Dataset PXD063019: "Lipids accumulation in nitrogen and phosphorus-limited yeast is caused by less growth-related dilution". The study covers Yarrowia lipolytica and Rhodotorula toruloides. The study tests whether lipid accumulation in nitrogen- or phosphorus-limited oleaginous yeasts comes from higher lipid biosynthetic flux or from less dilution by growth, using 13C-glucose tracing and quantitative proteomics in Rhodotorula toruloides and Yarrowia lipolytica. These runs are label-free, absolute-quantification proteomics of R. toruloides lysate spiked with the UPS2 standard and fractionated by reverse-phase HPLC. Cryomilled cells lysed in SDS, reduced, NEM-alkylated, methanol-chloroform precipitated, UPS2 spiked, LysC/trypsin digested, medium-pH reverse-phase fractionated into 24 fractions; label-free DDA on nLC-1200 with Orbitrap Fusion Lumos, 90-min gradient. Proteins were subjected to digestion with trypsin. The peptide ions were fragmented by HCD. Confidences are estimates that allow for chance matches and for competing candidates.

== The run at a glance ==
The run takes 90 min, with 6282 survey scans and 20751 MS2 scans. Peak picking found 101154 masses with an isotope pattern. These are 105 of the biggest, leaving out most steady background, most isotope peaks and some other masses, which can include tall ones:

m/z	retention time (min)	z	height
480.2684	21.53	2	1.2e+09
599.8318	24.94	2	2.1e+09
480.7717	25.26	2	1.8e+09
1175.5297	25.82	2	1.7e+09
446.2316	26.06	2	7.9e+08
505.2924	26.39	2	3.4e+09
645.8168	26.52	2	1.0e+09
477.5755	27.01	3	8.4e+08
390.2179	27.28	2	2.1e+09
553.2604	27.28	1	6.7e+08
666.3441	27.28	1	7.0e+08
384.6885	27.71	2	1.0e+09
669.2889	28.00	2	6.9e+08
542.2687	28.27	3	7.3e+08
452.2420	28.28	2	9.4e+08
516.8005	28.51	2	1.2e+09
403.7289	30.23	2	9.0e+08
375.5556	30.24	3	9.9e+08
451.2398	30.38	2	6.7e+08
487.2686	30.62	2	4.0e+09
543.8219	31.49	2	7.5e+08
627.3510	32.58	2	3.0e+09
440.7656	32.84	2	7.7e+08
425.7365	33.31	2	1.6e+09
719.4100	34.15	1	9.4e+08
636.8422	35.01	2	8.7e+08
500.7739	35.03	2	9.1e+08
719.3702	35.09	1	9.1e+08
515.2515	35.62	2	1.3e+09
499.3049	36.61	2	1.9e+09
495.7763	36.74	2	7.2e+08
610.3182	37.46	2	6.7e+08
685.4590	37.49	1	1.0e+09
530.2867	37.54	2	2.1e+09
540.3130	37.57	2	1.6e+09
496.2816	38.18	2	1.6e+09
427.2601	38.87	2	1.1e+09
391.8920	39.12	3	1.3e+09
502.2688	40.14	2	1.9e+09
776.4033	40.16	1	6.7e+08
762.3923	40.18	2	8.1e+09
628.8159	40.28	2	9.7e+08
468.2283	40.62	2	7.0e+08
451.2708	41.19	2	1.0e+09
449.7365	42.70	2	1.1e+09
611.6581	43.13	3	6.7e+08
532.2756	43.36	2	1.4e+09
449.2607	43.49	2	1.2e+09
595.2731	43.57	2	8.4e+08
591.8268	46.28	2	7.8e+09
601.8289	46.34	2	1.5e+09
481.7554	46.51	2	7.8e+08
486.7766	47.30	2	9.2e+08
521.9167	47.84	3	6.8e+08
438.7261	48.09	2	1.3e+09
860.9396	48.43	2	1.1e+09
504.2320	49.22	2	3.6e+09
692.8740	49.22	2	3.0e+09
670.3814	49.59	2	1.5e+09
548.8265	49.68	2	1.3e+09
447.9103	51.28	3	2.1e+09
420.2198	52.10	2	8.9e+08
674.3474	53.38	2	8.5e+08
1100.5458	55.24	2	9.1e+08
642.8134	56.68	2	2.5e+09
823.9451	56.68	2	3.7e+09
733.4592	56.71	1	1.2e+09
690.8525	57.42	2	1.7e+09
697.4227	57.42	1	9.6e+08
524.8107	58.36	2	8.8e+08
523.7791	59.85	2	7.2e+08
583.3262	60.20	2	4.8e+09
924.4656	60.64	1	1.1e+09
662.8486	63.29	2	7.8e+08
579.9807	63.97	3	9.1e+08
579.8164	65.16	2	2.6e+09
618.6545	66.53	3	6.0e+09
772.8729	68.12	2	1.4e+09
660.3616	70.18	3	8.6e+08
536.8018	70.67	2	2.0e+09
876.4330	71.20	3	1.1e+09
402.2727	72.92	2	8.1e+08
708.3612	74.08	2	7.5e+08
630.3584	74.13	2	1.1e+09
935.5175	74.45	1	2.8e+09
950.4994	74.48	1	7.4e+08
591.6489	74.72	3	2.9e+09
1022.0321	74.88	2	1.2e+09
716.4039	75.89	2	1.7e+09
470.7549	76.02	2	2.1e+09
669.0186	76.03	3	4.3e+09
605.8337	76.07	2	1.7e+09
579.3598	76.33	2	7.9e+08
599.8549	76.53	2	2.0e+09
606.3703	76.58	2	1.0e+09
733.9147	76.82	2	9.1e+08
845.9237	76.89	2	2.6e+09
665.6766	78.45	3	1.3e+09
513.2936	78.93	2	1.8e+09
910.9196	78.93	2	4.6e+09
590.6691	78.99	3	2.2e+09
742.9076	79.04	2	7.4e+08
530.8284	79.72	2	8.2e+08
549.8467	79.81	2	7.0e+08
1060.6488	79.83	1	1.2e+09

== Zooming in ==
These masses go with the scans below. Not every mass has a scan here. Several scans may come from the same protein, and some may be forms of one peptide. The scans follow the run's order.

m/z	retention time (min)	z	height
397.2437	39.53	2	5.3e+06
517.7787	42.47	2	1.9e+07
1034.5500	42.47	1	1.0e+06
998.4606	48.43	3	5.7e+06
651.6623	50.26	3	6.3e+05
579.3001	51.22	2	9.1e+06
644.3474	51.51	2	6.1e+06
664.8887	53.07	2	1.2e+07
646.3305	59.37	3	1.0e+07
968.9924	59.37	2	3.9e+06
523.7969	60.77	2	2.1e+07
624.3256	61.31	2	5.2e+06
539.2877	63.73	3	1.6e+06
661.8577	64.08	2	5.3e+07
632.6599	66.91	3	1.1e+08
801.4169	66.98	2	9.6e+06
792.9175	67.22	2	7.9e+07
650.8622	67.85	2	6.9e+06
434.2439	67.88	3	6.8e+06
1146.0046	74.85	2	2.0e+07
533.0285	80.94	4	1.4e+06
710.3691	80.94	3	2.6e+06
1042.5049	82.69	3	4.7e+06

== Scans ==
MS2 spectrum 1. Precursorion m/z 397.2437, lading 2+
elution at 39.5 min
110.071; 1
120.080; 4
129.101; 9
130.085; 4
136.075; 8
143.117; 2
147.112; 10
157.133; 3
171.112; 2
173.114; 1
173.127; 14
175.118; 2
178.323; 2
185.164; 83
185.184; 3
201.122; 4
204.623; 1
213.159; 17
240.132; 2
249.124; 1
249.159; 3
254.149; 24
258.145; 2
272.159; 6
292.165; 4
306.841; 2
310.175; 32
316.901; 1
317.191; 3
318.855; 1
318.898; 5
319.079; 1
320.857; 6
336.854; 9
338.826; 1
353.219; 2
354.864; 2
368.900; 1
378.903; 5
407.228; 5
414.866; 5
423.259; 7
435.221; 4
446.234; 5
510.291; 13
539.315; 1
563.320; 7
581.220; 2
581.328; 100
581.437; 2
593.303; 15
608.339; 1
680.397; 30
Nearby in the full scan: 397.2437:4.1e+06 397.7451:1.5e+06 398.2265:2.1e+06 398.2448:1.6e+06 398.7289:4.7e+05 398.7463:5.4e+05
Fragment assignments:
147.112 → y1
310.175 → y2
423.259 → y3
510.291 → y4
581.328 → y5
680.397 → y6
213.159 → b2
129.101 → y1-H2O
130.085 → y1-NH3
292.165 → y2-H2O
563.320 → y5-H2O
353.219 → b4-H2O
185.164 → a2
143.117 → int. VA-CO
171.112 → int. VA
173.127 → int. SL-CO
201.122 → int. SL
240.132 → int. VAS-H2O
254.149 → int. ASL-H2O
258.145 → int. VAS
272.159 → int. ASL
435.221 → int. ASLY
136.075 → Imm-Y
Proposed sequence: LVASLYK (prob. 0.99)

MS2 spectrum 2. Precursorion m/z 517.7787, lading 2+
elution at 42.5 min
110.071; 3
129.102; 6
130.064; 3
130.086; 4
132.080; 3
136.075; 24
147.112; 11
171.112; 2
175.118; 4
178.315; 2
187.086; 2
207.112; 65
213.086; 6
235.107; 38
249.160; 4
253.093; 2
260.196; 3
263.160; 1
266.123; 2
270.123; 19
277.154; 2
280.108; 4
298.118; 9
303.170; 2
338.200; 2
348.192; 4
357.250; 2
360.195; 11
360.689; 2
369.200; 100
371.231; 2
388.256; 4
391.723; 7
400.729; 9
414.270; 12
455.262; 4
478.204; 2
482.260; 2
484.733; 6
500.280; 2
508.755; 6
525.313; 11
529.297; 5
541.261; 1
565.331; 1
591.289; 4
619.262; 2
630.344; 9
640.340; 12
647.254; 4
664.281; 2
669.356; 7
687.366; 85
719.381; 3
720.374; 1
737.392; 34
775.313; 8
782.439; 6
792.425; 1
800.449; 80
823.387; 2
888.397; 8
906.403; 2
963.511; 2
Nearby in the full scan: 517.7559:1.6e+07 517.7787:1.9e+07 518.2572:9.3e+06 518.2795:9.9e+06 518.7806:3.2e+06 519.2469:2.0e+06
Fragment assignments:
147.112 → y1
260.196 → y2
357.250 → y3
414.270 → y4
529.297 → y5
630.344 → y6
687.366 → y7
800.449 → y8
400.729 → y8^2
963.511 → y9
482.260 → y9^2
235.107 → b2
348.192 → b3
129.102 → y1-H2O
130.086 → y1-NH3
669.356 → y7-H2O
782.439 → y8-H2O
391.723 → y8-H2O^2
207.112 → a2
171.112 → int. IG
249.160 → int. YI-CO
277.154 → int. YI
136.075 → Imm-Y
Proposed sequence: AYIGTDGPLK (prob. 0.99)

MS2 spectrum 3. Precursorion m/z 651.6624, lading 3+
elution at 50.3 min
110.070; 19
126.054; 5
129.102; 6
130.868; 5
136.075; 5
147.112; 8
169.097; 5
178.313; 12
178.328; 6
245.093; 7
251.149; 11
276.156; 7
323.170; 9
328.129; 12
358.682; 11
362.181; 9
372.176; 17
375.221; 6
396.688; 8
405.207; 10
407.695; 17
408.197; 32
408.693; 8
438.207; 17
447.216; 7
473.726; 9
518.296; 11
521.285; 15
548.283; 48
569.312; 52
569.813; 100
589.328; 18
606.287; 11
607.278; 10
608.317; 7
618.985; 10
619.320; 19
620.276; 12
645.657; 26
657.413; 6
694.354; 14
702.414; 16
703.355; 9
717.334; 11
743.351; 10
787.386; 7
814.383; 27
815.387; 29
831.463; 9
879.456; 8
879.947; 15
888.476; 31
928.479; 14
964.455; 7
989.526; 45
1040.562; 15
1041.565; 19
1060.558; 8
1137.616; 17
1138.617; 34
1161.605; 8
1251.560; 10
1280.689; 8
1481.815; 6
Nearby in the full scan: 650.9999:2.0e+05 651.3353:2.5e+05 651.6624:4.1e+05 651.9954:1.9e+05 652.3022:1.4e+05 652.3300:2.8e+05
Fragment assignments:
405.207 → y3
518.296 → y4
589.328 → y5
702.414 → y6
831.463 → y7
888.476 → y8
989.526 → y9
1060.558 → y10
1161.605 → y11
703.355 → y13^2
787.386 → y15^2
251.149 → b2
548.283 → b5
323.170 → b6^2
396.688 → b7^2
447.216 → b8^2
964.455 → b9
1251.560 → b12
694.354 → y13-H2O^2
362.181 → b3-H2O
438.207 → b8-H2O^2
473.726 → b9-H2O^2
645.657 → p-H2O^3
110.070 → Imm-H
Proposed sequence: HLEPAPM[+15.9949]TATGELALTER (prob. 0.99)

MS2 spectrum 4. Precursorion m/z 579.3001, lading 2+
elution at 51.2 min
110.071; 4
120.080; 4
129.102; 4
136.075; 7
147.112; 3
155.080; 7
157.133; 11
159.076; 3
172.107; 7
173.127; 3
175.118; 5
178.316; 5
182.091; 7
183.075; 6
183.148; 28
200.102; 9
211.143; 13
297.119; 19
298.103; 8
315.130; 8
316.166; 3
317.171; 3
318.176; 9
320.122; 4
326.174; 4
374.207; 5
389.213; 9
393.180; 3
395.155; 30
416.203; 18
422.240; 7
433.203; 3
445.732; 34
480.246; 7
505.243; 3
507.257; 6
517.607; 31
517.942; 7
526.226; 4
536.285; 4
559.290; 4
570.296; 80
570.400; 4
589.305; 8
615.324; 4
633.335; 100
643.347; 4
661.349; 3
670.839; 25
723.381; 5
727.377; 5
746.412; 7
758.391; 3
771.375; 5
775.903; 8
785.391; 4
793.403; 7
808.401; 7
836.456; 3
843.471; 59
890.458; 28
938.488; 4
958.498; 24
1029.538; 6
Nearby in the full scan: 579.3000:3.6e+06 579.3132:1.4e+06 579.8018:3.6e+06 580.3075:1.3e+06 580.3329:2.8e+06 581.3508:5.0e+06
Fragment assignments:
147.112 → y1
318.176 → y4
389.213 → y5
536.285 → y6
633.335 → y7
317.171 → y7^2
746.412 → y8
843.471 → y9
422.240 → y9^2
958.498 → y10
1029.538 → y11
200.102 → b2
315.130 → b3
129.102 → y1-H2O
182.091 → b2-H2O
183.075 → b2-NH3
297.119 → b3-H2O
298.103 → b3-NH3
395.155 → b4-NH3
507.257 → b5-H2O
172.107 → a2
570.296 → p-H2O^2
183.148 → int. PL-CO
211.143 → int. PL
316.166 → int. PFA
326.174 → int. DPL
120.080 → Imm-F
Proposed sequence: QADPLPFAGGGK (prob. 0.99)

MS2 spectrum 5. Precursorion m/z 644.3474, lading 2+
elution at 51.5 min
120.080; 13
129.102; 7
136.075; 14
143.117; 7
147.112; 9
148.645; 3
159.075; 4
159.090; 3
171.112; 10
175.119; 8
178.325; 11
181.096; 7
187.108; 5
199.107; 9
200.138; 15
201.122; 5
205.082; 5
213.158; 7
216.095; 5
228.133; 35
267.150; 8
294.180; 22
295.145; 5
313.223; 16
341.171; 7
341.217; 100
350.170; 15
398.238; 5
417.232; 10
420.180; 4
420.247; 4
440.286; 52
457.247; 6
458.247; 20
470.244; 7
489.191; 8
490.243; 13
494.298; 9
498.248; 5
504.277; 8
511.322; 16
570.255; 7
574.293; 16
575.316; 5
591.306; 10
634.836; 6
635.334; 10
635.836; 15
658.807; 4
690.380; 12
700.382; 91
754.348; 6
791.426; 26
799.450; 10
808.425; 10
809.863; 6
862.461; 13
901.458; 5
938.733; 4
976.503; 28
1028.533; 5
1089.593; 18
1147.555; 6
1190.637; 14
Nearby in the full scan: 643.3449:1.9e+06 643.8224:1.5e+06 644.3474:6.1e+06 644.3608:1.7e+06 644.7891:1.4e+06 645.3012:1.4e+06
Fragment assignments:
175.119 → y1
504.277 → y4
591.306 → y5
690.380 → y6
791.426 → y7
862.461 → y8
976.503 → y9
1089.593 → y10
1190.637 → y11
199.107 → b2
181.096 → b2-H2O
294.180 → b3-H2O
171.112 → a2
635.836 → p-NH3^2
Proposed sequence: PTLNATVSSLER (prob. 0.99)

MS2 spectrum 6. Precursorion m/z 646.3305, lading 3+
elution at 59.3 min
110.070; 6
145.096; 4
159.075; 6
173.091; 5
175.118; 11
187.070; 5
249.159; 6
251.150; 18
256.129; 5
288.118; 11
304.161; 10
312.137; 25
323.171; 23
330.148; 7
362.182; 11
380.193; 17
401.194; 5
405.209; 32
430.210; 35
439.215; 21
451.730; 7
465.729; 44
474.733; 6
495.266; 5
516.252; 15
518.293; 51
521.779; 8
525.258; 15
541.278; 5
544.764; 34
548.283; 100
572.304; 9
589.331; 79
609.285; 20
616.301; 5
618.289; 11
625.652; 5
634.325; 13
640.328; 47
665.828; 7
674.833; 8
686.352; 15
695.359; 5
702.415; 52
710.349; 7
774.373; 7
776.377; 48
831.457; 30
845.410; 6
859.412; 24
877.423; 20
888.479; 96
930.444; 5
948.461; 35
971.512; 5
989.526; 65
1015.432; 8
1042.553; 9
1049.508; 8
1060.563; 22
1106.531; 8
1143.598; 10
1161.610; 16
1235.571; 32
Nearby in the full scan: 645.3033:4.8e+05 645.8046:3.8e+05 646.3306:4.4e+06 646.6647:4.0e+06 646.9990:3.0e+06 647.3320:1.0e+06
Relative to scan 3, this peptide measures about 16.00 Da lighter. Shared peaks include that scan's y4, y5, y6, y7, y8, y9, y10 and y11. Moved by the same mass, divided by the ion's charge: scan 3's b8^2 to 439.215, b9 to 948.461, b12 to 1235.571, y13^2 to 695.359.
Fragment assignments:
175.118 → y1
304.161 → y2
405.209 → y3
518.293 → y4
589.331 → y5
702.415 → y6
831.457 → y7
888.479 → y8
989.526 → y9
495.266 → y9^2
1060.563 → y10
1161.610 → y11
695.359 → y13^2
251.150 → b2
380.193 → b3
548.283 → b5
323.171 → b6^2
776.377 → b7
877.423 → b8
439.215 → b8^2
948.461 → b9
474.733 → b9^2
1049.508 → b10
525.258 → b10^2
1106.531 → b11
1235.571 → b12
618.289 → b12^2
674.833 → b13^2
710.349 → b14^2
572.304 → y5-NH3
971.512 → y9-H2O
1042.553 → y10-H2O
521.779 → y10-H2O^2
1143.598 → y11-H2O
686.352 → y13-H2O^2
362.182 → b3-H2O
859.412 → b8-H2O
430.210 → b8-H2O^2
930.444 → b9-H2O
465.729 → b9-H2O^2
516.252 → b10-H2O^2
544.764 → b11-H2O^2
609.285 → b12-H2O^2
665.828 → b13-H2O^2
640.328 → p-H2O^3
145.096 → int. TA-CO
159.075 → int. TG
173.091 → int. TA
187.070 → int. GE
288.118 → int. TGE
312.137 → int. PMT-H2O
330.148 → int. PMT
110.070 → Imm-H
Proposed sequence: HLEPAPMTATGELALTER (prob. 0.99)

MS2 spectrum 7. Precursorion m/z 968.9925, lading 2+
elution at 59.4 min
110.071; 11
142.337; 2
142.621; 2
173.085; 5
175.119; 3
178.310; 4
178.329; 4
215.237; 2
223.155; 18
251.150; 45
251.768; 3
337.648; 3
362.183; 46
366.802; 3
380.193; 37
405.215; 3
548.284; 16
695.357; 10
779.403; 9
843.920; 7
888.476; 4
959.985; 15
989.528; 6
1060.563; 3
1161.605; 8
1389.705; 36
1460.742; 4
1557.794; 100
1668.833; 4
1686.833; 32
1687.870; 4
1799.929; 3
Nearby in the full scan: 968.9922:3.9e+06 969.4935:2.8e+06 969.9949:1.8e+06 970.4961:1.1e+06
Same neutral mass as scan 6, in a different charge state and at about the same time. Shared peaks include scan 6's b5, y1, y3, y8, y9, y10, y11 and y13^2.
Fragment assignments:
175.119 → y1
405.215 → y3
888.476 → y8
989.528 → y9
1060.563 → y10
1161.605 → y11
1389.705 → y13
695.357 → y13^2
1460.742 → y14
1557.794 → y15
779.403 → y15^2
1686.833 → y16
843.920 → y16^2
1799.929 → y17
251.150 → b2
380.193 → b3
548.284 → b5
1668.833 → y16-H2O
362.183 → b3-H2O
223.155 → a2
959.985 → p-H2O^2
110.071 → Imm-H
Proposed sequence: HLEPAPMTATGELALTER (prob. 0.99)

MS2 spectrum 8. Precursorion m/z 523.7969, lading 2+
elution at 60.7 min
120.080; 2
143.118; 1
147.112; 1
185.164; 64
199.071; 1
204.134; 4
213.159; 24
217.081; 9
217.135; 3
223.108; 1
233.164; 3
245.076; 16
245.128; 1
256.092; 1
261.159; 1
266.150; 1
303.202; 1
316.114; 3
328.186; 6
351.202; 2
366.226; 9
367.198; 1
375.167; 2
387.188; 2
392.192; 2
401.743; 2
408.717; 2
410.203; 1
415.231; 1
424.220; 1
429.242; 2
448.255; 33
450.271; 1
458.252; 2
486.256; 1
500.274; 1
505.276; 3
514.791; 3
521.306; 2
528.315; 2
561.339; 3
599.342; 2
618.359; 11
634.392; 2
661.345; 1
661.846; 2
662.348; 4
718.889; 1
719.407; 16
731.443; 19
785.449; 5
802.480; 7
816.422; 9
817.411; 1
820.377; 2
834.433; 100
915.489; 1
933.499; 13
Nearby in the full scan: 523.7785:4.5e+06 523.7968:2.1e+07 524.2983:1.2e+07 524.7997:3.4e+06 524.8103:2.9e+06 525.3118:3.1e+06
Fragment assignments:
147.112 → y1
204.134 → y2
351.202 → y3
448.255 → y4
561.339 → y5
618.359 → y6
719.407 → y7
834.433 → y8
933.499 → y9
213.159 → b2
328.186 → b3
486.256 → b5
599.342 → b6
816.422 → y8-H2O
817.411 → y8-NH3
408.717 → y8-H2O^2
915.489 → y9-H2O
458.252 → y9-H2O^2
185.164 → a2
514.791 → p-H2O^2
199.071 → int. DT-H2O
217.081 → int. DT
245.128 → int. PF
387.188 → int. DTGL
415.231 → int. GLPF
120.080 → Imm-F
Proposed sequence: LVDTGLPFGK (prob. 0.99)

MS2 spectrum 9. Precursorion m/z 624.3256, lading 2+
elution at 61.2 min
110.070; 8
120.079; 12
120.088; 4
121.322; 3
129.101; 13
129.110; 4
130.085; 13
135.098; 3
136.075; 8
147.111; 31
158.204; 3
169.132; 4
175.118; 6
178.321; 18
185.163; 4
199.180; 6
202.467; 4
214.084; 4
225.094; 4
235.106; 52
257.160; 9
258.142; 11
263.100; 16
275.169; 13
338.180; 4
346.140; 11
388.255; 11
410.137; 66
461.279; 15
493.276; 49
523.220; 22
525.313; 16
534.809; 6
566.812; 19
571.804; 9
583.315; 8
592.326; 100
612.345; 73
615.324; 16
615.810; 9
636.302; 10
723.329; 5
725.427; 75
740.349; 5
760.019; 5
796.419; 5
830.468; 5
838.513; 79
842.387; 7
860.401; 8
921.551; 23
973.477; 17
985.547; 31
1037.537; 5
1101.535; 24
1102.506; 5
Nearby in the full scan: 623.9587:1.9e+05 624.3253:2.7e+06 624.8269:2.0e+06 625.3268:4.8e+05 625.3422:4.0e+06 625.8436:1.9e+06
Fragment assignments:
147.111 → y1
275.169 → y2
388.255 → y3
525.313 → y4
612.345 → y5
725.427 → y6
838.513 → y7
985.547 → y8
493.276 → y8^2
566.812 → y9^2
263.100 → b2
410.137 → b3
523.220 → b4
636.302 → b5
723.329 → b6
860.401 → b7
973.477 → b8
1101.535 → b9
129.101 → y1-H2O
130.085 → y1-NH3
257.160 → y2-H2O
258.142 → y2-NH3
921.551 → y8-CH4SO
461.279 → y8-CH4SO^2
534.809 → y9-CH4SO^2
346.140 → b3-CH4SO
842.387 → b7-H2O
1037.537 → b9-CH4SO
235.106 → a2
592.326 → p-CH4SO^2
615.324 → p-H2O^2
615.810 → p-NH3^2
338.180 → int. LSH
110.070 → Imm-H
120.079 → Imm-F
Proposed sequence: DFM[+15.9949]LLSHLQK (prob. 0.99)

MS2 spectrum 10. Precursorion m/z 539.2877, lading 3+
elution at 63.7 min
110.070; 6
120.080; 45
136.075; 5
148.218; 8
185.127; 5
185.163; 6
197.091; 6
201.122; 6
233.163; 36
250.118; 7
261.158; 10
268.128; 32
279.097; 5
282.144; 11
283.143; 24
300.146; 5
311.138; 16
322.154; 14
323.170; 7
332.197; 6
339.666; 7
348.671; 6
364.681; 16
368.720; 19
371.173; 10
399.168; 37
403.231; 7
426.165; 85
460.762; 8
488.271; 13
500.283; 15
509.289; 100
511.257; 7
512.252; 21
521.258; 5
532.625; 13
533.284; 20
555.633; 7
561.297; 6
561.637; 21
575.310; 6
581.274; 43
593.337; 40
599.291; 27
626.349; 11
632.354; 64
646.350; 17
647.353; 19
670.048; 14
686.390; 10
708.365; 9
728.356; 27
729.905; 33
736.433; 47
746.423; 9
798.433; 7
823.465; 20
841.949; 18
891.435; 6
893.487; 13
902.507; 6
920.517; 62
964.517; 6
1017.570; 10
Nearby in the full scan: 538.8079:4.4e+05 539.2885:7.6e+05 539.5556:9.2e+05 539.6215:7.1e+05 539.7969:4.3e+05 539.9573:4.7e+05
Fragment assignments:
823.465 → y7
920.517 → y8
460.762 → y8^2
1017.570 → y9
509.289 → y9^2
399.168 → b3
403.231 → y7-H2O^2
902.507 → y8-H2O
500.283 → y9-H2O^2
581.274 → b5-H2O
371.173 → a3
533.284 → p-H2O^3
110.070 → Imm-H
Proposed sequence: VC[+125.0477]ASLPPLLSPHEK (prob. 0.50)

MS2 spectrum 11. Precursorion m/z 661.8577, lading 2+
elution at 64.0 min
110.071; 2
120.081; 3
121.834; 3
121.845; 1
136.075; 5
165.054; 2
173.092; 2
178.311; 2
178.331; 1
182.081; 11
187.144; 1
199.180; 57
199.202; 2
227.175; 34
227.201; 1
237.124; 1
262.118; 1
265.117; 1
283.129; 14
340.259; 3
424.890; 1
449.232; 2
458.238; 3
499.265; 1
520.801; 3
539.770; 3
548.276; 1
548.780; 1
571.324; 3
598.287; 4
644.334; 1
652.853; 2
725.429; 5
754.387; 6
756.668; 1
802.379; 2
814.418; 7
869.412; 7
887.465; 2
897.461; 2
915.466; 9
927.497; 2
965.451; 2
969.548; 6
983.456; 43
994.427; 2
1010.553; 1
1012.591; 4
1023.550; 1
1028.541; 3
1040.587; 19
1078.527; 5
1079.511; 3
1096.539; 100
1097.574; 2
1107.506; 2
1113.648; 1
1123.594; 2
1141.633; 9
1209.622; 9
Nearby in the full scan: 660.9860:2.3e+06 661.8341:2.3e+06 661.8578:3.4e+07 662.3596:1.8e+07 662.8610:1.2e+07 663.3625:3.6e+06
Fragment assignments:
182.081 → y1
283.129 → y2
598.287 → y5
754.387 → y6
869.412 → y7
983.456 → y8
1096.539 → y9
548.780 → y9^2
1209.622 → y10
227.175 → b2
340.259 → b3
725.429 → b6
969.548 → b8
1040.587 → b9
520.801 → b9^2
1141.633 → b10
571.324 → b10^2
265.117 → y2-H2O
965.451 → y8-H2O
1078.527 → y9-H2O
1079.511 → y9-NH3
539.770 → y9-H2O^2
199.180 → a2
1012.591 → a9
652.853 → p-H2O^2
173.092 → int. AT
499.265 → int. INDR
120.081 → Imm-F
136.075 → Imm-Y
Proposed sequence: IIINDRPFATY (prob. 0.99)

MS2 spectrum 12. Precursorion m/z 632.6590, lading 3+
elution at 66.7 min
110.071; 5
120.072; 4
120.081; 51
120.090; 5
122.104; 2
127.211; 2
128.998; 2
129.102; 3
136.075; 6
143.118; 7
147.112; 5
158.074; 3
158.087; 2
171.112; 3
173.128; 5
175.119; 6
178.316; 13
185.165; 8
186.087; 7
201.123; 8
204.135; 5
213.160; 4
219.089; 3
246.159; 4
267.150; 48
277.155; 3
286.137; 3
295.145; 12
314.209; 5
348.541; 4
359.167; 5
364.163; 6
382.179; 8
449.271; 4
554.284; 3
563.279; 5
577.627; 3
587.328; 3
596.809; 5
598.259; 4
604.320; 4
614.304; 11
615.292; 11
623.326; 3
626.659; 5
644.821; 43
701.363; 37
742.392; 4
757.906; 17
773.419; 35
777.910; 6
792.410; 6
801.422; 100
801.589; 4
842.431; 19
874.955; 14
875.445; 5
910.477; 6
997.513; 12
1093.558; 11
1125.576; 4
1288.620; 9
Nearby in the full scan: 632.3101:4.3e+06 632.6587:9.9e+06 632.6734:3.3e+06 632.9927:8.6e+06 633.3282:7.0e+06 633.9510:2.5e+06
Fragment assignments:
147.112 → y1
204.135 → y2
773.419 → y9
910.477 → y10
997.513 → y11
1125.576 → y12
1288.620 → y13
644.821 → y13^2
701.363 → y14^2
757.906 → y15^2
801.422 → y16^2
874.955 → y17^2
295.145 → b2
382.179 → b3
875.445 → b17^2
129.102 → y1-H2O
158.087 → y4-NH3^2
554.284 → y12-H2O^2
792.410 → y16-H2O^2
364.163 → b3-H2O
267.150 → a2
626.659 → p-H2O^3
173.128 → int. SL-CO
186.087 → int. GGA
201.123 → int. SL
277.155 → int. LY
314.209 → int. SLL
110.071 → Imm-H
120.081 → Imm-F
136.075 → Imm-Y
Proposed sequence: FFSLLYQSHPSLSGGAGK (prob. 0.99)

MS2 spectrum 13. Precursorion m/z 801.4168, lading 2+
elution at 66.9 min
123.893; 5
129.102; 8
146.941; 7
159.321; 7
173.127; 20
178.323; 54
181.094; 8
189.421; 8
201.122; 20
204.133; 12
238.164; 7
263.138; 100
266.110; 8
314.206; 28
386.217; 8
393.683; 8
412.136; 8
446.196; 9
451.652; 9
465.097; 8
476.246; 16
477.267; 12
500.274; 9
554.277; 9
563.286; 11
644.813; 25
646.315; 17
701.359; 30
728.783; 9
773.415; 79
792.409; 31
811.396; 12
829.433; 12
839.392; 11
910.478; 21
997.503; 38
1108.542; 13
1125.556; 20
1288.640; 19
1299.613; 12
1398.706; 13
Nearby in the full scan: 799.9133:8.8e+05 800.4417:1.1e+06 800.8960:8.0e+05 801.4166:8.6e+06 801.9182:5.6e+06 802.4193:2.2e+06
Relative to scan 12, the neutral mass is about 294.14 Da lighter. Shared peaks include scan 12's y2, y9, y10, y11, y12, y13, y13^2 and y14^2.
Fragment assignments:
204.133 → y2
476.246 → y6
773.415 → y9
910.478 → y10
997.503 → y11
1125.556 → y12
563.286 → y12^2
1288.640 → y13
644.813 → y13^2
701.359 → y14^2
201.122 → b2
314.206 → b3
477.267 → b4
829.433 → b7
1398.706 → b14
129.102 → y1-H2O
1108.542 → y12-NH3
554.277 → y12-H2O^2
811.396 → b7-H2O
173.127 → a2
792.409 → p-H2O^2
Proposed sequence: SLLYQSHPSLSGGAGK (prob. 0.99)

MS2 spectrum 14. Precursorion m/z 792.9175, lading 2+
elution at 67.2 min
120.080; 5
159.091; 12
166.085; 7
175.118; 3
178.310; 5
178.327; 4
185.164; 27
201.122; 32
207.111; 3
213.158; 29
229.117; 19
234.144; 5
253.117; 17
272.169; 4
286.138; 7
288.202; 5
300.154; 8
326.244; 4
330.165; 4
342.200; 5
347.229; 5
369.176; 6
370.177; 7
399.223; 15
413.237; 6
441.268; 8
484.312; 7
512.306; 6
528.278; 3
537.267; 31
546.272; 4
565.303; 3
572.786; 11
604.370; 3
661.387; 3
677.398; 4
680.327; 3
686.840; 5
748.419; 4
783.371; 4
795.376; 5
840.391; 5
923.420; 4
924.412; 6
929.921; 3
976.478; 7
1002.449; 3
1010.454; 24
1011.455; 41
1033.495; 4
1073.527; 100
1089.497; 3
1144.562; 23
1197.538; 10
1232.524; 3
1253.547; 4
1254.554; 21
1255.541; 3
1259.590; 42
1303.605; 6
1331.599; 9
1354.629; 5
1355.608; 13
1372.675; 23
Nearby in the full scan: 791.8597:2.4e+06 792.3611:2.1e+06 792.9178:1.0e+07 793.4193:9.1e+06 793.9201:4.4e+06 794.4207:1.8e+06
Fragment assignments:
234.144 → y2
347.229 → y3
604.370 → y6
661.387 → y7
748.419 → y8
976.478 → y9
1073.527 → y10
537.267 → y10^2
1144.562 → y11
572.786 → y11^2
1259.590 → y12
1372.675 → y13
686.840 → y13^2
213.158 → b2
326.244 → b3
441.268 → b4
512.306 → b5
185.164 → a2
484.312 → a5
201.122 → int. IS
229.117 → int. LD
300.154 → int. LDA
342.200 → int. LLD
413.237 → int. LLDA
Proposed sequence: VLLDAPC[+125.0477]SGTGVISK (prob. 0.99)

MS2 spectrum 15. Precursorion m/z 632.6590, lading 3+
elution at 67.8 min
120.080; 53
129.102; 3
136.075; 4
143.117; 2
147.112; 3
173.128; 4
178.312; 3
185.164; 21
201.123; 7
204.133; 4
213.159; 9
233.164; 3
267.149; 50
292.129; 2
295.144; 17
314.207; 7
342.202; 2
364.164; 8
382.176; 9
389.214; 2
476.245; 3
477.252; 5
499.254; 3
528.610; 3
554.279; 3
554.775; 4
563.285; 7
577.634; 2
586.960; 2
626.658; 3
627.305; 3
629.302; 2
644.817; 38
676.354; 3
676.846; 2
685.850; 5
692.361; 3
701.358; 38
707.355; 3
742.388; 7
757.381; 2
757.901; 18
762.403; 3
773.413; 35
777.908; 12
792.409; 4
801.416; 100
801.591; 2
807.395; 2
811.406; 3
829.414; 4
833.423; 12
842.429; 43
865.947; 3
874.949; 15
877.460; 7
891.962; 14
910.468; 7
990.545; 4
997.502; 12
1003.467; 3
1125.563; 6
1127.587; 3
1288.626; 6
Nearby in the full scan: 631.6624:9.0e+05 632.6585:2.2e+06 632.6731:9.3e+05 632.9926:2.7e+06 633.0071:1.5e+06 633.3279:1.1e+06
The same precursor as scan 12. Recurring here: scan 12's y11, y12, y13, y13^2, y14^2, y15^2, y16^2 and y17^2.
Fragment assignments:
147.112 → y1
204.133 → y2
389.214 → y5
476.245 → y6
676.354 → y8
773.413 → y9
910.468 → y10
997.502 → y11
499.254 → y11^2
1125.563 → y12
563.285 → y12^2
1288.626 → y13
644.817 → y13^2
701.358 → y14^2
757.901 → y15^2
801.416 → y16^2
874.949 → y17^2
295.144 → b2
382.176 → b3
811.406 → b15^2
129.102 → y1-H2O
554.279 → y12-H2O^2
554.775 → y12-NH3^2
792.409 → y16-H2O^2
865.947 → y17-H2O^2
364.164 → b3-H2O
477.252 → b4-H2O
267.149 → a2
626.658 → p-H2O^3
173.128 → int. SL-CO
201.123 → int. SL
292.129 → int. YQ
314.207 → int. SLL
120.080 → Imm-F
136.075 → Imm-Y
Proposed sequence: FFSLLYQSHPSLSGGAGK (prob. 0.99)

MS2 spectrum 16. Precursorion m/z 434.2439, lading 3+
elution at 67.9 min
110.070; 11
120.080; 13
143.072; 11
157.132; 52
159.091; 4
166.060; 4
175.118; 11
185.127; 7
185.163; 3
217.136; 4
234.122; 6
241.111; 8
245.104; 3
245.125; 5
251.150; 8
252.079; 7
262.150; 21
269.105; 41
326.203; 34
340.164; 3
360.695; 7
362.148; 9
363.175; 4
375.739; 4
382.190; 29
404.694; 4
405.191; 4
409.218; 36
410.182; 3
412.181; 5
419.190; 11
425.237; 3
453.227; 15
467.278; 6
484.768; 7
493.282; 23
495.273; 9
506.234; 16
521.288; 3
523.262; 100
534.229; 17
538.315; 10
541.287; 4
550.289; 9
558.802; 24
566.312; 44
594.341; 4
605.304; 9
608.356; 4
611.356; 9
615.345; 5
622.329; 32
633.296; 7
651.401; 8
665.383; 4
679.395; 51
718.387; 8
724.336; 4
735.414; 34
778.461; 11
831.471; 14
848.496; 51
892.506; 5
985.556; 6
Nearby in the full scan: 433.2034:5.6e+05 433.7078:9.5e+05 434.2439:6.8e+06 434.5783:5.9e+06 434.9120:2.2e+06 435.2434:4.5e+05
Fragment assignments:
175.118 → y1
262.150 → y2
409.218 → y3
523.262 → y4
622.329 → y5
735.414 → y6
848.496 → y7
985.556 → y8
493.282 → y8^2
558.802 → y9^2
615.345 → y10^2
185.127 → b2
453.227 → b4
566.312 → b5
679.395 → b6
778.461 → b7
892.506 → b8
245.125 → y2-NH3
506.234 → y4-NH3
605.304 → y5-NH3
718.387 → y6-NH3
831.471 → y7-NH3
484.768 → y8-NH3^2
550.289 → y9-NH3^2
157.132 → a2
538.315 → a5
651.401 → a6
241.111 → int. MH-CO
251.150 → int. HL
269.105 → int. MH
382.190 → int. IMH
495.273 → int. IMHL
110.070 → Imm-H
120.080 → Imm-F
Proposed sequence: AIMHLLVNFSR (prob. 0.99)

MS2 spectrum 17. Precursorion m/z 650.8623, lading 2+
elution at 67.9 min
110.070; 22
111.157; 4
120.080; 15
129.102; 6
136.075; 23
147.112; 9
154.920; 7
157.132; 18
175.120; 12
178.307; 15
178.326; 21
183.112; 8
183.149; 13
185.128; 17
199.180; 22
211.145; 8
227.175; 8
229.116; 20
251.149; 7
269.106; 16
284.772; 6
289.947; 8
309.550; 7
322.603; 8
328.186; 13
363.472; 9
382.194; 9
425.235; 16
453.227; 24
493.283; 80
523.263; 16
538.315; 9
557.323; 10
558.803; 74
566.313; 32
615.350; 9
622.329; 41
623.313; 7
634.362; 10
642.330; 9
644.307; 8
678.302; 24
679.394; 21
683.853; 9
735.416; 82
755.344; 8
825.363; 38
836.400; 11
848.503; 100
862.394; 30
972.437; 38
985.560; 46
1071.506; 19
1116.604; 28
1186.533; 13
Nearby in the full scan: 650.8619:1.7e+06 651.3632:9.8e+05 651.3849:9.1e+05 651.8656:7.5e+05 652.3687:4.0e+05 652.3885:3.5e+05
Same neutral mass as scan 16, in a different charge state and at about the same time. Shared peaks include scan 16's y4, y5, y6, y7, y8, y8^2, y9^2 and y10^2.
Fragment assignments:
175.120 → y1
523.263 → y4
622.329 → y5
735.416 → y6
848.503 → y7
985.560 → y8
493.283 → y8^2
1116.604 → y9
558.803 → y9^2
615.350 → y10^2
185.128 → b2
453.227 → b4
566.313 → b5
679.394 → b6
157.132 → a2
425.235 → a4
538.315 → a5
199.180 → int. LL-CO
227.175 → int. LL
251.149 → int. HL
269.106 → int. MH
382.194 → int. IMH
110.070 → Imm-H
120.080 → Imm-F
Proposed sequence: AIMHLLVNFSR (prob. 0.99)

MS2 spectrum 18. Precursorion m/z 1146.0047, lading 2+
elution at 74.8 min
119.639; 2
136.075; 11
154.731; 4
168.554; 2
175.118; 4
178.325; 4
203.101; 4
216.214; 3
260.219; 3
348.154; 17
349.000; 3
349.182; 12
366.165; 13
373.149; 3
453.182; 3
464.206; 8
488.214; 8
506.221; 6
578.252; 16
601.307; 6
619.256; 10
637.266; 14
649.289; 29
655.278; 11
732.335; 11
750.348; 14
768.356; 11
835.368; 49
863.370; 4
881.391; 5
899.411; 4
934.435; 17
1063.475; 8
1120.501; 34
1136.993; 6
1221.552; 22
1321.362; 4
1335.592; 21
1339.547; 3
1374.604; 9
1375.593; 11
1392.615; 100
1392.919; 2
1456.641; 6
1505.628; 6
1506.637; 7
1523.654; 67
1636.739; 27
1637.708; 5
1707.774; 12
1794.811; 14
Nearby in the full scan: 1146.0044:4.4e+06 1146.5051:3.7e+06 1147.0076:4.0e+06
Fragment assignments:
175.118 → y1
349.182 → y3
464.206 → y4
578.252 → y5
649.289 → y6
835.368 → y7
934.435 → y8
1063.475 → y9
1120.501 → y10
1221.552 → y11
1335.592 → y12
1392.615 → y13
1523.654 → y14
1636.739 → y15
1707.774 → y16
1794.811 → y17
203.101 → b2
366.165 → b3
655.278 → b6
768.356 → b7
899.411 → b8
1456.641 → b14
1374.604 → y13-H2O
1375.593 → y13-NH3
1505.628 → y14-H2O
1506.637 → y14-NH3
348.154 → b3-H2O
637.266 → b6-H2O
750.348 → b7-H2O
881.391 → b8-H2O
1339.547 → b13-H2O
1136.993 → p-H2O^2
453.182 → int. YMSA
136.075 → Imm-Y
Proposed sequence: TTYMSALMGNTGEVWANDSSR (prob. 0.99)

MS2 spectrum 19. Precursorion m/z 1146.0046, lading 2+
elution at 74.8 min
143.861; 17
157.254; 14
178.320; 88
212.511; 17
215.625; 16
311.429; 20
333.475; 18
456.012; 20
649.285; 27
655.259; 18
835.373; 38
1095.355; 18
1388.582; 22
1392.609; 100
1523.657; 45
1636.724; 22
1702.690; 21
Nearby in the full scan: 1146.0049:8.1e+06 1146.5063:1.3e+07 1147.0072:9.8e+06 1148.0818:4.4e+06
Same precursor as scan 18 and at about the same time. The peaks in common include scan 18's y6, y7, y13, y14 and y15.
Fragment assignments:
649.285 → y6
835.373 → y7
1392.609 → y13
1523.657 → y14
1636.724 → y15
Proposed sequence: TTYMSALMGNTGEVWANDSSR (prob. 0.90)

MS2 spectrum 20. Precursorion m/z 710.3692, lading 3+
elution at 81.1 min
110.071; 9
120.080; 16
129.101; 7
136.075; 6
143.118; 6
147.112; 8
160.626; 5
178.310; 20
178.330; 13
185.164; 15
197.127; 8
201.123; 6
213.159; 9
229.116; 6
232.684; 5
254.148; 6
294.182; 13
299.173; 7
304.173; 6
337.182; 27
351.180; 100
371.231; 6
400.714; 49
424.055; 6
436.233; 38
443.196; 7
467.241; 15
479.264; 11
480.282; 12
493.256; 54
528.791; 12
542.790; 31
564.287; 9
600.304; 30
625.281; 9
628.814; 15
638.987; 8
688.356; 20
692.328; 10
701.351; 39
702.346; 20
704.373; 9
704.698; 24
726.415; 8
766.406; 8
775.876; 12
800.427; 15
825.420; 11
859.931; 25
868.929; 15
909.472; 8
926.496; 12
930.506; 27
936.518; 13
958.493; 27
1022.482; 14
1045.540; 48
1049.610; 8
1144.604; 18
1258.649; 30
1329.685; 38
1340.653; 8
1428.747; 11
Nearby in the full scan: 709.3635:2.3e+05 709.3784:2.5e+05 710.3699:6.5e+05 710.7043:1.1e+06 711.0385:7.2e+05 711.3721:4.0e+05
Fragment assignments:
147.112 → y1
294.182 → y2
197.127 → y3^2
480.282 → y4
726.415 → y6
930.506 → y8
1045.540 → y9
1144.604 → y10
1258.649 → y11
1329.685 → y12
1428.747 → y13
304.173 → b2
467.241 → b3
564.287 → b4
701.351 → b5
351.180 → b5^2
800.427 → b6
400.714 → b6^2
436.233 → b7^2
493.256 → b8^2
542.790 → b9^2
600.304 → b10^2
628.814 → b11^2
702.346 → b12^2
775.876 → b13^2
825.420 → b14^2
868.929 → b15^2
129.101 → y1-H2O
859.931 → b15-H2O^2
909.472 → b16-H2O^2
704.373 → p-H2O^3
704.698 → p-NH3^3
110.071 → Imm-H
120.080 → Imm-F
136.075 → Imm-Y
Proposed sequence: RFYPHVANVDGFFVSVFK (prob. 0.99)

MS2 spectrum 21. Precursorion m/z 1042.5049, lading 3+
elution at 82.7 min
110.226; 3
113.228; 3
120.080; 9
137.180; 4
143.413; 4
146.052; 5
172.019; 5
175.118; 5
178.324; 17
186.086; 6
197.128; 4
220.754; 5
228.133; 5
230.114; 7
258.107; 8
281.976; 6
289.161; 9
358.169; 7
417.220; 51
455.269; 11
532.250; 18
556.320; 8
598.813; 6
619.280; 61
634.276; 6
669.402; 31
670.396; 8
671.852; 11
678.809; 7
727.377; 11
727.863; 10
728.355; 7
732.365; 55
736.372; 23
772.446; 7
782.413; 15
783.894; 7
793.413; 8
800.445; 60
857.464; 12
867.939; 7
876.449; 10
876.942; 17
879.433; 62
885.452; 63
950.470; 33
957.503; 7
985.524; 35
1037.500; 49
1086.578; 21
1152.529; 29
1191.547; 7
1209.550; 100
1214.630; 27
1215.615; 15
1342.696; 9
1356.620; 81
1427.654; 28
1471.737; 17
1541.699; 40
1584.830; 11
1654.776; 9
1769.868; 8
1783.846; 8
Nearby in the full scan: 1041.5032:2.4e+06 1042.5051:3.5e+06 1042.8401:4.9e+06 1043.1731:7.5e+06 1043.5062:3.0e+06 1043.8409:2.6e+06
Fragment assignments:
175.118 → y1
289.161 → y2
417.220 → y4
532.250 → y5
619.280 → y6
732.365 → y7
879.433 → y8
950.470 → y9
1037.500 → y10
1152.529 → y11
1209.550 → y12
1356.620 → y13
678.809 → y13^2
1427.654 → y14
1541.699 → y15
1654.776 → y16
1783.846 → y17
455.269 → b4
556.320 → b5
669.402 → b6
800.445 → b7
857.464 → b8
985.524 → b9
1086.578 → b10
1214.630 → b11
1342.696 → b12
671.852 → b12^2
1471.737 → b13
736.372 → b13^2
1584.830 → b14
885.452 → b16^2
358.169 → y7-NH3^2
1191.547 → y12-H2O
598.813 → b11-H2O^2
727.863 → b13-NH3^2
783.894 → b14-H2O^2
876.449 → b16-H2O^2
876.942 → b16-NH3^2
772.446 → a7
186.086 → int. GQ
228.133 → int. LN
230.114 → int. QT
258.107 → int. QE
120.080 → Imm-F
Proposed sequence: ARLNTLMGQTQQELNAFGDSAFLSDGANR (prob. 0.99)

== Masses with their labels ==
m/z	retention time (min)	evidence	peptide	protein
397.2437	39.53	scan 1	LVASLYK	dynamin GTPase (A0A0K3CK64)
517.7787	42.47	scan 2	AYIGTDGPLK	Ribosomal protein S9/S16-domain containing protein (A0A0K3C8M3)
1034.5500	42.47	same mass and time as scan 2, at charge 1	AYIGTDGPLK	Ribosomal protein S9/S16-domain containing protein (A0A0K3C8M3)
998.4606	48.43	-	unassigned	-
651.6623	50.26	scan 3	HLEPAPM[+15.9949]TATGELALTER	dynamin GTPase (A0A0K3CK64)
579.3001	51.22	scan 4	QADPLPFAGGGK	Nucleolar protein 2 (A0A0K3CP38)
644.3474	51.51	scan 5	PTLNATVSSLER	Ribosomal protein S9/S16-domain containing protein (A0A0K3C8M3)
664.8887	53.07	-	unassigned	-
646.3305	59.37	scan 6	HLEPAPMTATGELALTER	dynamin GTPase (A0A0K3CK64)
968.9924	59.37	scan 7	HLEPAPMTATGELALTER	dynamin GTPase (A0A0K3CK64)
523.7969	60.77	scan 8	LVDTGLPFGK	Nucleolar protein 2 (A0A0K3CP38)
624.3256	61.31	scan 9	DFM[+15.9949]LLSHLQK	Nucleolar protein 2 (A0A0K3CP38)
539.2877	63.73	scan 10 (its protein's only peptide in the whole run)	VC[+125.0477]ASLPPLLSPHEK (only a guess)	RHTO0S24e02168g1_1 (A0A061BGY6), if the peptide is right (rests on one peptide)
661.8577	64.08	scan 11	IIINDRPFATY	Ribosomal protein S9/S16-domain containing protein (A0A0K3C8M3)
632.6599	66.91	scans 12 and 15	FFSLLYQSHPSLSGGAGK	BY PROTMAP: gi|647397974|emb|CDR41467.1| RHTO0S06e02124g1_1 [Rhodosporidium toruloides] (A0A0K3C870)
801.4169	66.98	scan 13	SLLYQSHPSLSGGAGK	BY PROTMAP: gi|647397974|emb|CDR41467.1| RHTO0S06e02124g1_1 [Rhodosporidium toruloides] (A0A0K3C870)
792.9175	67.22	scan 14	VLLDAPC[+125.0477]SGTGVISK	Nucleolar protein 2 (A0A0K3CP38)
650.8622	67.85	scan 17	AIMHLLVNFSR	dynamin GTPase (A0A0K3CK64)
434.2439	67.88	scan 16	AIMHLLVNFSR	dynamin GTPase (A0A0K3CK64)
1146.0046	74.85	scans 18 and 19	TTYMSALMGNTGEVWANDSSR	Nucleolar protein 2 (A0A0K3CP38)
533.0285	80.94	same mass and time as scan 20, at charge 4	RFYPHVANVDGFFVSVFK	Nucleolar protein 2 (A0A0K3CP38)
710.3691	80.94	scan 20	RFYPHVANVDGFFVSVFK	Nucleolar protein 2 (A0A0K3CP38)
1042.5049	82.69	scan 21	ARLNTLMGQTQQELNAFGDSAFLSDGANR	dynamin GTPase (A0A0K3CK64)

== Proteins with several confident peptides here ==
- Scans 1, 3, 6, 7, 16, 17 and 21: 4 peptides of dynamin GTPase (FGENESH: predicted gene_9.12, A0A0K3CK64). These scans cover residues 333-361, 753-770, 800-810 and 817-823 of its 862 residues.
- Scans 2, 5 and 11: 3 peptides of Ribosomal protein S9/S16-domain containing protein (FGENESH: predicted gene_3.396, A0A0K3C8M3). These scans cover residues 62-73, 130-139 and 284-294 of its 399 residues.
- Scans 4, 8, 9, 14, 18, 19 and 20: 6 peptides of Nucleolar protein 2 (FGENESH: predicted gene_17.93, A0A0K3CP38). These scans cover residues 53-64, 480-500, 538-552, 564-573, 621-630 and 650-667 of its 749 residues.
- Scans 12, 13 and 15: 2 peptides of BY PROTMAP: gi|647397974|emb|CDR41467.1| RHTO0S06e02124g1_1 [Rhodosporidium toruloides] (FGENESH: predicted gene_2.88, A0A0K3C870). These scans cover residues 225-242 of its 374 residues.